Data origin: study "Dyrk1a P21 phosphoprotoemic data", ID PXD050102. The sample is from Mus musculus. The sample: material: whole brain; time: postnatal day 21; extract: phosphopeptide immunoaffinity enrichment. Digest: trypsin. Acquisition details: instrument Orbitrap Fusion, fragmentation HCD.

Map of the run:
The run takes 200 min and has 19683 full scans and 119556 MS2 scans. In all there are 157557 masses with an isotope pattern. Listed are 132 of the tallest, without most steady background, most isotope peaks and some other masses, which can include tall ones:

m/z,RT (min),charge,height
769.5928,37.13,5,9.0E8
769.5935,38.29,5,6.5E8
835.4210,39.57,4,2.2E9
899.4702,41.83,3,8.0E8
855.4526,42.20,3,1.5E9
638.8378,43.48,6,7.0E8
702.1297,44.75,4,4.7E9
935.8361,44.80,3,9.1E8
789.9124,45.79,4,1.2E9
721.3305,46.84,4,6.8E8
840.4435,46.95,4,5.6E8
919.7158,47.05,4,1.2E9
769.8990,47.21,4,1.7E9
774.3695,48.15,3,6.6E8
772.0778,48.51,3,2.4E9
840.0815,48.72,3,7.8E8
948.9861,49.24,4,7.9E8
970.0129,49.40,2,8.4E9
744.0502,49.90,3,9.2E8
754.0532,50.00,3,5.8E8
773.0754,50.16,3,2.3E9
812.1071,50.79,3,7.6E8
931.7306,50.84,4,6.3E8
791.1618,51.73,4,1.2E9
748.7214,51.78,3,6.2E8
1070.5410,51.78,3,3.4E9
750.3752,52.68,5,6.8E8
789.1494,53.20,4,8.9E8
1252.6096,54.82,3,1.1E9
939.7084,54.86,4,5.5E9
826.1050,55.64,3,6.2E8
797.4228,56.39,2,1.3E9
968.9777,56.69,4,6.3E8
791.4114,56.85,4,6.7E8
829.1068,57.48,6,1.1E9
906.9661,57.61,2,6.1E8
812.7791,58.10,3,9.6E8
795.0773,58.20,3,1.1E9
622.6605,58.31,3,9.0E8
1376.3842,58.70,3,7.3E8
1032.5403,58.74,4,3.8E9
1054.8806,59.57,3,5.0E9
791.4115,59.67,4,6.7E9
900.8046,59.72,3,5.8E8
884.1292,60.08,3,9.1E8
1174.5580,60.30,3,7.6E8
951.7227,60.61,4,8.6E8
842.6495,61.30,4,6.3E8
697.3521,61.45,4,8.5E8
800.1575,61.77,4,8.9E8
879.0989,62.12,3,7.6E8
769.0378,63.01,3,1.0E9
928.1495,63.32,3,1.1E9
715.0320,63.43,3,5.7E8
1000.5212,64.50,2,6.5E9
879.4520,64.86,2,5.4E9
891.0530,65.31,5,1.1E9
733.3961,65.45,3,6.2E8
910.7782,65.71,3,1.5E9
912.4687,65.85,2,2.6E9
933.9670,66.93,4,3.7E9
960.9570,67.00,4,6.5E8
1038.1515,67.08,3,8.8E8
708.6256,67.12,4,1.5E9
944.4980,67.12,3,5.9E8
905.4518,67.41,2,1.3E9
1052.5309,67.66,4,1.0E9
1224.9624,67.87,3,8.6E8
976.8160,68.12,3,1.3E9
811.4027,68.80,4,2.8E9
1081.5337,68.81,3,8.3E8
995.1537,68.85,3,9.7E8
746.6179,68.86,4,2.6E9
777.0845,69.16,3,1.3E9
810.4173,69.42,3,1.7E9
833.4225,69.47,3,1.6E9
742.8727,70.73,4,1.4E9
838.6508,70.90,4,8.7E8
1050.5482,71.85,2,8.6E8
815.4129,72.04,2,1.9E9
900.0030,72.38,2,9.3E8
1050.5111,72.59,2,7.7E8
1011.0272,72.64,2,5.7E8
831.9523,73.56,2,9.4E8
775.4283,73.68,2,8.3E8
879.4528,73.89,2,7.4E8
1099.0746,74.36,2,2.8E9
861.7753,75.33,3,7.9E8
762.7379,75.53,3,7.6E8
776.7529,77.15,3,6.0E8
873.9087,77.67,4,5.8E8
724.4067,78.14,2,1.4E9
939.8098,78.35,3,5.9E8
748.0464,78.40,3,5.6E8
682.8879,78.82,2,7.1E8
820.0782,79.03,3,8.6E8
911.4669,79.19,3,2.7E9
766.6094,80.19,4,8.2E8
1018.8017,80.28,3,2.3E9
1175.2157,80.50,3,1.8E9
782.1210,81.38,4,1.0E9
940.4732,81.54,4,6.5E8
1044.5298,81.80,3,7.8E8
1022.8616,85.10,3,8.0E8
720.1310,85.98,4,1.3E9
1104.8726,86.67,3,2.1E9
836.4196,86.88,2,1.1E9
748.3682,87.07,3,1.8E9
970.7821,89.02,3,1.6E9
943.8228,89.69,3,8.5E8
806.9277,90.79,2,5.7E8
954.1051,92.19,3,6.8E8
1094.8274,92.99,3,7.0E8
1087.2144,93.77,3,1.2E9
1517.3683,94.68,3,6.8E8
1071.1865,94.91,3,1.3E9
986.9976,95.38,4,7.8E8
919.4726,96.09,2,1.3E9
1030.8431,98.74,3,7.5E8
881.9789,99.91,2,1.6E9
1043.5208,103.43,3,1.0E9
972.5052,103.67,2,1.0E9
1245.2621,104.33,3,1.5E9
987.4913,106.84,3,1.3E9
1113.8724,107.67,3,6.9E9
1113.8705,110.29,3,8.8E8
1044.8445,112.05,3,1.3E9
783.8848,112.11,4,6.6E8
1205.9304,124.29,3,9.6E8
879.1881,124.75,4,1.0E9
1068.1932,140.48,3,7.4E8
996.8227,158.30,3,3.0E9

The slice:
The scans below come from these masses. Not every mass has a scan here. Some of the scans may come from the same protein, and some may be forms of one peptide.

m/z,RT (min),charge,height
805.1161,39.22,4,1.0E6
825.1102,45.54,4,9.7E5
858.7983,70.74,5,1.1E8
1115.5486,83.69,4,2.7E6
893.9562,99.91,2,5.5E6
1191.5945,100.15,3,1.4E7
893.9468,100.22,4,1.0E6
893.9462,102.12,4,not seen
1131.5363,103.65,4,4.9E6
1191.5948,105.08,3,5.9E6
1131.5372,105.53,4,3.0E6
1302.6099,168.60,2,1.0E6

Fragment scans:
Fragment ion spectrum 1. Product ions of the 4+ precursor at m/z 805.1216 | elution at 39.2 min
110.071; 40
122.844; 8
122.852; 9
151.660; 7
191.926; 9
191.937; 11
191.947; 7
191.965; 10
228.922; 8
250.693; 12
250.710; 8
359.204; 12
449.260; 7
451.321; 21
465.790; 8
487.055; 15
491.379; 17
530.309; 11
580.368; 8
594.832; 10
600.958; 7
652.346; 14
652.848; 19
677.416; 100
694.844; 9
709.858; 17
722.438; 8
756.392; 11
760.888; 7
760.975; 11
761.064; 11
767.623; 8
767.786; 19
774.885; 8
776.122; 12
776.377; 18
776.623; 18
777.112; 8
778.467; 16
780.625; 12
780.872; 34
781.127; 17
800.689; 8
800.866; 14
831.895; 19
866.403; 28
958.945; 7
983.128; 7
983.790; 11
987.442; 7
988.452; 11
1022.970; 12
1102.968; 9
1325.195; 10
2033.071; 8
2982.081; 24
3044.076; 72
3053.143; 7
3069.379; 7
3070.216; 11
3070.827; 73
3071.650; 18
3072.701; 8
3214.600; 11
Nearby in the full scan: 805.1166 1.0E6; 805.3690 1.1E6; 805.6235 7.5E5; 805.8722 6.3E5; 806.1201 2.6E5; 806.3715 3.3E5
Fragment assignments:
* 677.42 = y3
* 110.07 = immonium H
* 780.87 = prec-H3PO4^4 iso1
* 866.40 = b13-H3PO4^2
* 451.32 = y1
* 831.90 = b12^2
* 652.85 = b9^2 iso1
* 781.13 = prec-H3PO4^4 iso2
* 709.86 = b10^2
* 778.47 = y4
* 800.87 = prec-NH3^4
* 652.35 = b9^2
* 1022.97 = b16-H3PO4^2
* 780.63 = prec-H3PO4^4
* 530.31 = b7^2
* 594.83 = b8^2
* 694.84 = y9^2
* 465.79 = b6^2
* 580.37 = y2
* 449.26 = y5-H2O^2
Candidate: (tmtpro)-RPSTAIEEDDEDS(ph)PSEC(cam)HTPEK(tmtpro) - 98%
Source protein: Apoptosis-resistant E3 ubiquitin protein ligase 1 (Arel1, Q8CHG5)

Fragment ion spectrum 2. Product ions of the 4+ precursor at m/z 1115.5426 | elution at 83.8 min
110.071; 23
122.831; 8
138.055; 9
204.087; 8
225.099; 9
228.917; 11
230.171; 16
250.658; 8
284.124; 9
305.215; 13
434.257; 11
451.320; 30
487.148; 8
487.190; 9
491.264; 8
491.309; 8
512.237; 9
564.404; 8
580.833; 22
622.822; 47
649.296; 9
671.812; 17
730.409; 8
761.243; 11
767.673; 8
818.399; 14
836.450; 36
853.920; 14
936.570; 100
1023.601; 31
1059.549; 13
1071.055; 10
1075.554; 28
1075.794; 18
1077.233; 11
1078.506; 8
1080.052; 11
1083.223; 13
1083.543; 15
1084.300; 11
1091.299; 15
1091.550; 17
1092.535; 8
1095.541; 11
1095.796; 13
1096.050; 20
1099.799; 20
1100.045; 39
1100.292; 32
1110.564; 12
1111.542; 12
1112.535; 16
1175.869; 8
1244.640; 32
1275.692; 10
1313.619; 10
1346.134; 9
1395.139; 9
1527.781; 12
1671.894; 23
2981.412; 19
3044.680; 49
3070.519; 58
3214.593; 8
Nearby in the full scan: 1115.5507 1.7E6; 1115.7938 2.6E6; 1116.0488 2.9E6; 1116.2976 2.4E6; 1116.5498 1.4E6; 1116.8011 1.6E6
Fragment assignments:
* 936.57 = y6
* 622.82 = b9-H3PO4^2
* 836.45 = y13^2
* 1244.64 = b9-H3PO4
* 1023.60 = y7
* 451.32 = y1
* 1671.89 = y13
* 110.07 = immonium H
* 580.83 = y8^2
* 671.81 = b9^2
* 853.92 = b13^2
* 818.40 = b12^2
* 305.22 = tag ion
* 434.26 = b1
* 1275.69 = y9
* 649.30 = internal PDALDH
* 284.12 = internal PDA
* 512.24 = internal PDALD
* 564.40 = y2
* 730.41 = y11^2
Candidate: (tmtpro)-ELC(cam)S(ph)GPARSPPVAM(ox)ETASTGM(ox)AAVPDALDHSPSSTLK(tmtpro) - 55%; or (tmtpro)-ELC(cam)SGPARS(ph)PPVAM(ox)ETASTGM(ox)AAVPDALDHSPSSTLK(tmtpro) - 35%
Same sequence; the site is what is uncertain.
Source protein: Reticulon-1 (Rtn1, Q8K0T0)

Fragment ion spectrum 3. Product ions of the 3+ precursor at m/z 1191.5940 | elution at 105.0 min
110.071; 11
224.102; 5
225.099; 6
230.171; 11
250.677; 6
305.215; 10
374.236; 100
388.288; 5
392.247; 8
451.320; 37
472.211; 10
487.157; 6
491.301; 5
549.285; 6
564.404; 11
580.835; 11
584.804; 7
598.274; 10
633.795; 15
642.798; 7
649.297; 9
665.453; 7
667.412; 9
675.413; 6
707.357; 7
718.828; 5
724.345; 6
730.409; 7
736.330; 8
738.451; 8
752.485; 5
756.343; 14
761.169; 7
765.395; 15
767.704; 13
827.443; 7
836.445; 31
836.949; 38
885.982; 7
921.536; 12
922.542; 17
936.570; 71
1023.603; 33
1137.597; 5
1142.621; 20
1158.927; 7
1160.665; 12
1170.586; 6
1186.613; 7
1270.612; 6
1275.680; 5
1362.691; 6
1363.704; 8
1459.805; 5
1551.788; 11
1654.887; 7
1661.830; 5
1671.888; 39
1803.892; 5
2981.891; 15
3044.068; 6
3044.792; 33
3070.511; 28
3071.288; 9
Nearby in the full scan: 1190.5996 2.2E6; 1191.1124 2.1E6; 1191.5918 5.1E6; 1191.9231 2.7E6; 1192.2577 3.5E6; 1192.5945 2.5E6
Fragment assignments:
* 936.57 = y6
* 1671.89 = y13
* 836.95 = y13^2 iso1
* 451.32 = y1
* 1023.60 = y7
* 836.45 = y13^2
* 765.40 = b4
* 1160.67 = y8
* 110.07 = immonium H
* 564.40 = y2
* 580.84 = y8^2
* 305.22 = tag ion
* 472.21 = b1
* 667.41 = b4-H3PO4
* 649.30 = internal PDALDH
* 738.45 = b5-H3PO4
* 730.41 = y11^2
* 665.45 = y3
* 1158.93 = prec-H3PO4^3
* 827.44 = y13-H2O^2
* 1186.61 = b9-H3PO4
* 885.98 = y14^2
* 225.10 = internal HS
* 1275.68 = y9
* 1803.89 = b16-H3PO4
* 1459.81 = y11
* 752.49 = y4
Candidate: (tmtpro)-S(ph)PPVAM(ox)ETASTGMAAVPDALDHSPSSTLK(tmtpro) - 98%
Source protein: Reticulon-1 (Rtn1, Q8K0T0)

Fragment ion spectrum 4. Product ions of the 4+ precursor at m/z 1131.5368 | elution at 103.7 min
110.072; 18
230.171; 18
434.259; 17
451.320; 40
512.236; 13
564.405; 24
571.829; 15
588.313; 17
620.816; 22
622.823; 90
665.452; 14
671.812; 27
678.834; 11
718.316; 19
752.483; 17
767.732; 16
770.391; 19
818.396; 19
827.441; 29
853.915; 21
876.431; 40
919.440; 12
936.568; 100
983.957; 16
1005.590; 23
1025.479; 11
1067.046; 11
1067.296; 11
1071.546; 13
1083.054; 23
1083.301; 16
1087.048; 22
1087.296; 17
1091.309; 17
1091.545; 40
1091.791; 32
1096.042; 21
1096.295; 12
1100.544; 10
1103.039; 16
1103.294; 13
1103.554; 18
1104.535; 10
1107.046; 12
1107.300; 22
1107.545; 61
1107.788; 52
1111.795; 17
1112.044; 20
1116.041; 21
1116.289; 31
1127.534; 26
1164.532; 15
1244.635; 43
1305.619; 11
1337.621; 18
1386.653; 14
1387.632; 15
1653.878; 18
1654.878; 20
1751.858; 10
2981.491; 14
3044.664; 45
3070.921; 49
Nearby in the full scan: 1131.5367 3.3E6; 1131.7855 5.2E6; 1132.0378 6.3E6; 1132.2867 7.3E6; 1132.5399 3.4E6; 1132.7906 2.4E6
Relative to scan 3, this peptide measures about 950.36 Da heavier. The peaks in common include that scan's y1, y2, y3, y4 and y6.
Fragment assignments:
* 936.57 = y6
* 622.82 = b9-H3PO4^2
* 1107.55 = prec-H3PO4^4 iso2
* 1107.79 = prec-H3PO4^4 iso3
* 1244.64 = b9-H3PO4
* 876.43 = y13^2
* 451.32 = y1
* 827.44 = y13-H3PO4^2
* 671.81 = b9^2
* 564.41 = y2
* 1005.59 = y7-H3PO4
* 620.82 = y8^2
* 1107.30 = prec-H3PO4^4 iso1
* 853.92 = b13^2
* 1654.88 = y13-H3PO4 iso1
* 770.39 = y11^2
* 818.40 = b12^2
* 1103.55 = y7
* 110.07 = immonium H
* 1653.88 = y13-H3PO4
* 752.48 = y4
* 434.26 = b1
* 588.31 = b8^2
* 983.96 = b15^2
* 571.83 = y8-H3PO4^2
* 665.45 = y3
* 1386.65 = b24^2
* 512.24 = internal PDALD
* 919.44 = b14^2
* 1107.05 = prec-H3PO4^4
* 1025.48 = b16-H2O^2
* 1751.86 = y13
Candidate: (tmtpro)-ELC(cam)SGPARS(ph)PPVAMETASTGM(ox)AAVPDALDHS(ph)PSSTLK(tmtpro) - 75%; or (tmtpro)-ELC(cam)S(ph)GPARSPPVAMETASTGM(ox)AAVPDALDHS(ph)PSSTLK(tmtpro) - 15%; or anything else - 10%
Same sequence; the site is what is uncertain.
Source protein: Reticulon-1 (Rtn1, Q8K0T0)

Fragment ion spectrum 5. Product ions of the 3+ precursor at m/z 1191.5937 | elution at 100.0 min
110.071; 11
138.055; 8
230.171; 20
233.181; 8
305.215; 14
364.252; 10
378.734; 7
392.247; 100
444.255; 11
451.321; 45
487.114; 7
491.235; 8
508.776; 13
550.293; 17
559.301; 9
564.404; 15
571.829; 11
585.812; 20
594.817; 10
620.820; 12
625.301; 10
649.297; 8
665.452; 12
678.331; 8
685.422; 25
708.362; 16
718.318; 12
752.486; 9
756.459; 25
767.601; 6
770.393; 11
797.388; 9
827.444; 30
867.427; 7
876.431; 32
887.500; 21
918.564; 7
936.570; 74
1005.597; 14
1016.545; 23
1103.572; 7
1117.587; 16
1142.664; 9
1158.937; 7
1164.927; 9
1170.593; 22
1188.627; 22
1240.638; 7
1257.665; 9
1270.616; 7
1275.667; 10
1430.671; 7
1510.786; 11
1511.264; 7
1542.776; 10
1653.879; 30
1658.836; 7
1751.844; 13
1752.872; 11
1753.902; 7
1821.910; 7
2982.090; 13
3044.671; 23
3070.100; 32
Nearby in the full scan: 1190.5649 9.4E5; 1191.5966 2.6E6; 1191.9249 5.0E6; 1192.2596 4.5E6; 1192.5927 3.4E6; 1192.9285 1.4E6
The same precursor as scan 3, but 5 min earlier. A modification may sit on another residue here, which would move the fragments between the two sites. Recurring here: scan 3's y1, y2, y3, y4 and y6.
Fragment assignments:
* 392.25 = b1
* 936.57 = y6
* 451.32 = y1
* 876.43 = y13^2
* 1653.88 = y13-H3PO4
* 827.44 = y13-H3PO4^2
* 756.46 = b5
* 685.42 = b4
* 1016.55 = b7
* 1188.63 = b9
* 887.50 = b6
* 1117.59 = b8
* 564.40 = y2
* 1005.60 = y7-H3PO4
* 305.22 = tag ion
* 1751.84 = y13
* 620.82 = y8^2
* 665.45 = y3
* 571.83 = y8-H3PO4^2
* 770.39 = y11^2
* 110.07 = immonium H
* 364.25 = a1
* 1275.67 = b10
* 625.30 = internal PPVAME
* 752.49 = y4
* 678.33 = y9^2
* 649.30 = internal PDALDH
* 1158.94 = prec-H3PO4^3
* 1821.91 = b16
* 1103.57 = y7
* 867.43 = y13-H2O^2
* 1658.84 = b15-CH4SO
* 918.56 = y6-H2O
* 1240.64 = y8
Candidate: (tmtpro)-SPPVAMETASTGM(ox)AAVPDALDHS(ph)PSSTLK(tmtpro) - 99%
Source protein: Reticulon-1 (Rtn1, Q8K0T0)

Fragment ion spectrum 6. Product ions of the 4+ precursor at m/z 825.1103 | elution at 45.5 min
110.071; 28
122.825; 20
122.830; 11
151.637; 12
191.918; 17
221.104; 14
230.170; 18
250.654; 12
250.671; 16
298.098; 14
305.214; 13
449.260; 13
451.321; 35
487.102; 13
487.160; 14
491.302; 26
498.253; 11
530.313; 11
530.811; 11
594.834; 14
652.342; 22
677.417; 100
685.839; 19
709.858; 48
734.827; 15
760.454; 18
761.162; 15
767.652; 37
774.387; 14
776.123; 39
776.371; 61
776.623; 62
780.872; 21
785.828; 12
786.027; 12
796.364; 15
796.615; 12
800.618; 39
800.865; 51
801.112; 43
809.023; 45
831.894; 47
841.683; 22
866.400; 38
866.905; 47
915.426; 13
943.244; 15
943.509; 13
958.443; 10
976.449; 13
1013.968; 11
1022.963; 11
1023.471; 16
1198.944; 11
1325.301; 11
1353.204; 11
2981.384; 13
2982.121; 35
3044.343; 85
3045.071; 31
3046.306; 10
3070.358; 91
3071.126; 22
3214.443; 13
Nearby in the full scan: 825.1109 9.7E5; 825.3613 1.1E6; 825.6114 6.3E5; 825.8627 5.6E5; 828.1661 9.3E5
Compared with scan 1, this peptide measures about 79.95 Da heavier. The peaks in common include that scan's b7^2, b8^2, b9^2, b10^2, b12^2, y1 and y3. Shifted by that mass, divided by the ion's charge: that scan's y9^2 to 734.83.
Fragment assignments:
* 677.42 = y3
* 800.87 = prec-H3PO4^4 iso1
* 709.86 = b10^2
* 866.91 = b13-H3PO4^2 iso1
* 831.89 = b12^2
* 801.11 = prec-H3PO4^4 iso2
* 800.62 = prec-H3PO4^4
* 866.40 = b13-H3PO4^2
* 451.32 = y1
* 110.07 = immonium H
* 652.34 = b9^2
* 685.84 = y9-H3PO4^2
* 760.45 = y4-H3PO4
* 1023.47 = b16-H3PO4^2 iso1
* 734.83 = y9^2
* 774.39 = b11^2
* 594.83 = b8^2
* 305.21 = tag ion
* 449.26 = y5-H3PO4^2
* 530.81 = b7^2 iso1
* 1022.96 = b16-H3PO4^2
* 498.25 = y5^2
* 530.31 = b7^2
* 958.44 = b15-H3PO4^2
Candidate: (tmtpro)-RPSTAIEEDDEDS(ph)PSEC(cam)HT(ph)PEK(tmtpro) - 90%; or (tmtpro)-PRSTAIEEDDEDS(ph)PSEC(cam)HT(ph)PEK(tmtpro) - 5%
These differ by one swap of neighbours.
Source protein: Apoptosis-resistant E3 ubiquitin protein ligase 1 (Arel1, Q8CHG5)

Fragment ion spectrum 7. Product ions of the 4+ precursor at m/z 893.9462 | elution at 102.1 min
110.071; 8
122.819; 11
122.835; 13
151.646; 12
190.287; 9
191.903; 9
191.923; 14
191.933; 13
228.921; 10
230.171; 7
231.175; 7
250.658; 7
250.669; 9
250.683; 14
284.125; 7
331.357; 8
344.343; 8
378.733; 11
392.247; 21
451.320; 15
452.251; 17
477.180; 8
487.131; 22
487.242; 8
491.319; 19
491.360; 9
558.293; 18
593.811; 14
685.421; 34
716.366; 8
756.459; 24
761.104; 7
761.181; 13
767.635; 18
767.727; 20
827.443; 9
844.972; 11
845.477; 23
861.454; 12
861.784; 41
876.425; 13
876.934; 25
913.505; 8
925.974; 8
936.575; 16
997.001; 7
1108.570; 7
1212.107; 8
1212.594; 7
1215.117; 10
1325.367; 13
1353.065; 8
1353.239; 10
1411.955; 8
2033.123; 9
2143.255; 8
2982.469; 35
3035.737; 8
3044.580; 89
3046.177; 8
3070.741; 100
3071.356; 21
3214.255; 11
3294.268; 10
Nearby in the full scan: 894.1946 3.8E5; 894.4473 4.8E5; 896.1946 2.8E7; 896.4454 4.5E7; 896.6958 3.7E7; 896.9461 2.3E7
The same neutral mass as scan 5, in a different charge state, but 2 min later. A modification may sit on another residue here, which would move the fragments between the two sites. Shared peaks include that scan's b1, b4, b5, y1, y6 and y13^2.
Fragment assignments:
* 685.42 = b4
* 876.93 = y13^2 iso1
* 756.46 = b5
* 392.25 = b1
* 936.58 = y6
* 451.32 = y1
* 876.43 = y13^2
* 827.44 = y13-H3PO4^2
* 110.07 = immonium H
* 925.97 = y14^2
* 997.00 = y16^2
Candidate: (tmtpro)-SPPVAM(ox)ETASTGMAAVPDALDHS(ph)PSSTLK(tmtpro) - 85%; or anything else - 15%
Source protein: Reticulon-1 (Rtn1, Q8K0T0)

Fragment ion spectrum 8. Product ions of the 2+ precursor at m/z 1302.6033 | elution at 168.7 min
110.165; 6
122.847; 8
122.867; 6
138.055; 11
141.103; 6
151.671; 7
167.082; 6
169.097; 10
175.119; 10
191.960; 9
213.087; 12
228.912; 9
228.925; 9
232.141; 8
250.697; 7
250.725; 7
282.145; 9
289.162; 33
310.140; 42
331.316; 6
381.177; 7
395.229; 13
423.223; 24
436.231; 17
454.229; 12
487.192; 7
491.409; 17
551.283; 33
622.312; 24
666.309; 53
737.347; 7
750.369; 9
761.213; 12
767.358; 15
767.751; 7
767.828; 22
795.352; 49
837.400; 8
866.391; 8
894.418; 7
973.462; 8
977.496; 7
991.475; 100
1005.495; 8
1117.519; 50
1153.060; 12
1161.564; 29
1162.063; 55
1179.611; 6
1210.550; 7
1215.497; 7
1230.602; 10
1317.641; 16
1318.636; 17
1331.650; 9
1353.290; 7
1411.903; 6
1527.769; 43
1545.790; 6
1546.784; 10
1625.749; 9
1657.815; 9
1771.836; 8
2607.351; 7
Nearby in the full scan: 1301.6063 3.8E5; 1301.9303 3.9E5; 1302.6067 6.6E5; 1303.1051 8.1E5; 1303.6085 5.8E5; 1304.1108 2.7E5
Fragment assignments:
* 991.48 = y9
* 1162.06 = y22-H3PO4^2 iso1
* 666.31 = internal PPDLQD
* 1117.52 = y11-H3PO4
* 1527.77 = y15-H3PO4
* 310.14 = internal PPD
* 289.16 = y3
* 551.28 = internal PPDLQ
* 1161.56 = y22-H3PO4^2
* 622.31 = y5
* 423.22 = internal PPDL
* 1318.64 = y13-H3PO4 iso1
* 436.23 = y4
* 1317.64 = y13-H3PO4
* 213.09 = internal PD
* 454.23 = internal PDLQ
* 175.12 = y1
* 1230.60 = y12-H3PO4
* 169.10 = internal AP
* 1625.75 = y15
* 750.37 = y6
* 282.15 = b3
* 973.46 = y9-H2O
* 232.14 = y2
* 1771.84 = y17-H3PO4
* 837.40 = y7
* 894.42 = y8
* 1215.50 = y11
* 381.18 = internal APPD
* 1210.55 = y22^2
* 167.08 = b2-H2O
* 141.10 = internal AP-CO
Candidate: (ac)-AAPPDLQDEPLSLGS(ph)PGSQWFGGR - 99%
Source protein: Reticulon-1 (Rtn1, Q8K0T0)

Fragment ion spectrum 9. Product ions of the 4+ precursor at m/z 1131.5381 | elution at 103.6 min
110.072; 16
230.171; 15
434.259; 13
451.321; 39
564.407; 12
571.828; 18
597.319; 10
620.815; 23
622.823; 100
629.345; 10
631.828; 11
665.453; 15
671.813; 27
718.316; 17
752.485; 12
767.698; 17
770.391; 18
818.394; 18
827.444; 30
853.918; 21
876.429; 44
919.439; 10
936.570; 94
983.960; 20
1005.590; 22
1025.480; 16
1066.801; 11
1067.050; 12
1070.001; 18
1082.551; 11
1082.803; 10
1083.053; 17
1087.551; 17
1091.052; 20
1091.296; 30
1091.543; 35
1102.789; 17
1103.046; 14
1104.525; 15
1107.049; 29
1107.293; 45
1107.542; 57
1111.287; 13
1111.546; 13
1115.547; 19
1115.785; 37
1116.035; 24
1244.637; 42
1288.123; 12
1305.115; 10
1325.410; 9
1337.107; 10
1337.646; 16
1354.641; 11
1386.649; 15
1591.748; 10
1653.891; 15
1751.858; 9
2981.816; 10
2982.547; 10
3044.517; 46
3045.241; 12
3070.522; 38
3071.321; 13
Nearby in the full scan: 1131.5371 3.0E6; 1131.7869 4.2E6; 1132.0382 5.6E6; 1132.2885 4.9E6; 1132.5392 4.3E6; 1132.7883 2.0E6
Against scan 3, this peptide measures about 950.36 Da heavier. The peaks in common include that scan's y1, y2, y3, y4 and y6.
Fragment assignments:
* 622.82 = b9-H3PO4^2
* 936.57 = y6
* 1107.54 = prec-H3PO4^4 iso2
* 1107.29 = prec-H3PO4^4 iso1
* 876.43 = y13^2
* 1244.64 = b9-H3PO4
* 451.32 = y1
* 3070.52 = b28-H3PO4
* 827.44 = y13-H3PO4^2
* 1107.05 = prec-H3PO4^4
* 671.81 = b9^2
* 620.82 = y8^2
* 1005.59 = y7-H3PO4
* 853.92 = b13^2
* 983.96 = b15^2
* 1070.00 = b17^2
* 571.83 = y8-H3PO4^2
* 770.39 = y11^2
* 818.39 = b12^2
* 110.07 = immonium H
* 1025.48 = b16-H2O^2
* 1337.65 = y9-H2O
* 1653.89 = y13-H3PO4
* 665.45 = y3
* 1386.65 = b24^2
* 434.26 = b1
* 752.49 = y4
* 564.41 = y2
* 1288.12 = b23-H3PO4^2
* 629.35 = y9-H3PO4^2
* 919.44 = b14^2
* 1337.11 = b23^2
* 1751.86 = y13
Candidate: (tmtpro)-ELC(cam)S(ph)GPARSPPVAMETASTGM(ox)AAVPDALDHS(ph)PSSTLK(tmtpro) - 65%; or (tmtpro)-ELC(cam)SGPARS(ph)PPVAMETASTGM(ox)AAVPDALDHS(ph)PSSTLK(tmtpro) - 35%
Same sequence; the site is what is uncertain.
Source protein: Reticulon-1 (Rtn1, Q8K0T0)

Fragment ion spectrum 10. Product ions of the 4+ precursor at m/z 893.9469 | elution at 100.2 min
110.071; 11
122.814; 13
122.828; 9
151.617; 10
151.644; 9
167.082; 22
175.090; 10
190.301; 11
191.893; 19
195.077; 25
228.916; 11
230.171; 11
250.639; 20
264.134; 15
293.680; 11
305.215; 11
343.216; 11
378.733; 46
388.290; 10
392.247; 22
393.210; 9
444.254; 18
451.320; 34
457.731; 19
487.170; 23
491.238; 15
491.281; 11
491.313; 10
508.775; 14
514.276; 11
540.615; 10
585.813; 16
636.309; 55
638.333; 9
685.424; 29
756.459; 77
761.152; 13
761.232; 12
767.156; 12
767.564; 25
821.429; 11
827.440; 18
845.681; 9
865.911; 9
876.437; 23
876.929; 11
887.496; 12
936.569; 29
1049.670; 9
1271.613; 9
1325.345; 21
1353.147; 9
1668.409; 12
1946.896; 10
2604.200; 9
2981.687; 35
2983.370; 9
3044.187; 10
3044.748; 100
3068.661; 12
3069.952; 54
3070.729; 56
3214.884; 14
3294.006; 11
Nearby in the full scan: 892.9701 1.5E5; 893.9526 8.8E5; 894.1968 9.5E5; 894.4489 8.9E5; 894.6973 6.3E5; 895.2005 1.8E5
Same neutral mass as scan 5, at another charge and at about the same time. Shared peaks include scan 5's b1, b4, b5, b6, y1, y6 and y13^2.
Fragment assignments:
* 756.46 = b5
* 451.32 = y1
* 936.57 = y6
* 685.42 = b4
* 876.44 = y13^2
* 392.25 = b1
* 827.44 = y13-H3PO4^2
* 887.50 = b6
* 110.07 = immonium H
* 305.22 = tag ion
Candidate: (tmtpro)-SPPVAMETASTGM(ox)AAVPDALDHS(ph)PSSTLK(tmtpro) - 90%
Source protein: Reticulon-1 (Rtn1, Q8K0T0)

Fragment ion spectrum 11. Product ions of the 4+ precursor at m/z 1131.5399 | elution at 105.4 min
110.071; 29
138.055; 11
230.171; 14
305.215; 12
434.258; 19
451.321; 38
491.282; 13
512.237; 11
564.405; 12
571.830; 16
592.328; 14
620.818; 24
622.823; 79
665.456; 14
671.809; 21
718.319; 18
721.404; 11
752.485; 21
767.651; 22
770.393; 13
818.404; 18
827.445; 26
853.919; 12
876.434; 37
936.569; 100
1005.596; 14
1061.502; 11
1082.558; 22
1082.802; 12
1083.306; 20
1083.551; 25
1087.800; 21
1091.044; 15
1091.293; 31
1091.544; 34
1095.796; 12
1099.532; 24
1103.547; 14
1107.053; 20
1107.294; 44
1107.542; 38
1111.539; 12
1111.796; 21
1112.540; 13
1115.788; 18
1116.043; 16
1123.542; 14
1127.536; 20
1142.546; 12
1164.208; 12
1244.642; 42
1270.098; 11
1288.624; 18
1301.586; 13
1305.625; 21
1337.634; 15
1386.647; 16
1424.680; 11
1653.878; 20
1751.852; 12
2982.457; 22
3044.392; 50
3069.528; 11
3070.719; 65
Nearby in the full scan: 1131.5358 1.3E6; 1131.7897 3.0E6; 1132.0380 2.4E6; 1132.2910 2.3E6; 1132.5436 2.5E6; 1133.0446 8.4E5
Fragment assignments:
* 936.57 = y6
* 622.82 = b9-H3PO4^2
* 1107.29 = prec-H3PO4^4 iso1
* 1244.64 = b9-H3PO4
* 1107.54 = prec-H3PO4^4 iso2
* 451.32 = y1
* 876.43 = y13^2
* 1091.54 = y18^2 iso1
* 110.07 = immonium H
* 827.45 = y13-H3PO4^2
* 620.82 = y8^2
* 752.49 = y4
* 671.81 = b9^2
* 1107.05 = prec-H3PO4^4
* 1653.88 = y13-H3PO4
* 434.26 = b1
* 818.40 = b12^2
* 571.83 = y8-H3PO4^2
* 1386.65 = b24^2
* 1337.63 = y9-H2O
* 1091.04 = y18^2
* 665.46 = y3
* 1005.60 = y7-H3PO4
* 1301.59 = b22^2
* 770.39 = y11^2
* 305.22 = tag ion
* 853.92 = b13^2
* 564.41 = y2
* 1751.85 = y13
* 721.40 = y11-H3PO4^2
* 512.24 = internal PDALD
Candidate: (tmtpro)-ELC(cam)S(ph)GPARSPPVAM(ox)ETASTGMAAVPDALDHS(ph)PSSTLK(tmtpro) - 45%; or (tmtpro)-ELC(cam)SGPARS(ph)PPVAM(ox)ETASTGMAAVPDALDHS(ph)PSSTLK(tmtpro) - 20%; or (tmtpro)-ELC(cam)SGPARS(ph)PPVAMETASTGM(ox)AAVPDALDHS(ph)PSSTLK(tmtpro) - 20%
Same sequence; the site is what is uncertain.
Source protein: Reticulon-1 (Rtn1, Q8K0T0)

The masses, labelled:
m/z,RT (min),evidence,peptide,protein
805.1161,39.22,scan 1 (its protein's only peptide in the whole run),(tmtpro)-RPSTAIEEDDEDS(ph)PSEC(cam)HTPEK(tmtpro),Arel1 (rests on one peptide)
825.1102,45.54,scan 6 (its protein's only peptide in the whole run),(tmtpro)-RPSTAIEEDDEDS(ph)PSEC(cam)HT(ph)PEK(tmtpro),Arel1 (rests on one peptide)
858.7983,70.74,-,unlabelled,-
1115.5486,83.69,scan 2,(tmtpro)-ELC(cam)S(ph)GPARSPPVAM(ox)ETASTGM(ox)AAVPDALDHSPSSTLK(tmtpro) (site uncertain),Rtn1
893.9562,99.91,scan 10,(tmtpro)-SPPVAMETASTGM(ox)AAVPDALDHS(ph)PSSTLK(tmtpro),Rtn1
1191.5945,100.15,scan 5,(tmtpro)-SPPVAMETASTGM(ox)AAVPDALDHS(ph)PSSTLK(tmtpro),Rtn1
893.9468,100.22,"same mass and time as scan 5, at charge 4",(tmtpro)-SPPVAMETASTGM(ox)AAVPDALDHS(ph)PSSTLK(tmtpro),Rtn1
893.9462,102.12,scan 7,(tmtpro)-SPPVAM(ox)ETASTGMAAVPDALDHS(ph)PSSTLK(tmtpro),Rtn1
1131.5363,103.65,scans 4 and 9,(tmtpro)-ELC(cam)SGPARS(ph)PPVAMETASTGM(ox)AAVPDALDHS(ph)PSSTLK(tmtpro) (site uncertain),Rtn1
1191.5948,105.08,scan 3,(tmtpro)-S(ph)PPVAM(ox)ETASTGMAAVPDALDHSPSSTLK(tmtpro),Rtn1
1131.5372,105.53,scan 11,(tmtpro)-ELC(cam)S(ph)GPARSPPVAM(ox)ETASTGMAAVPDALDHS(ph)PSSTLK(tmtpro) (site uncertain),Rtn1
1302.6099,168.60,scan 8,(ac)-AAPPDLQDEPLSLGS(ph)PGSQWFGGR,Rtn1

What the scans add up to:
- Scans 2, 3, 4, 5, 7, 8, 9, 10 and 11: 3 peptides of Reticulon-1 (Rtn1, Q8K0T0). These scans cover residues 2-25 and 62-98 of its 780 residues.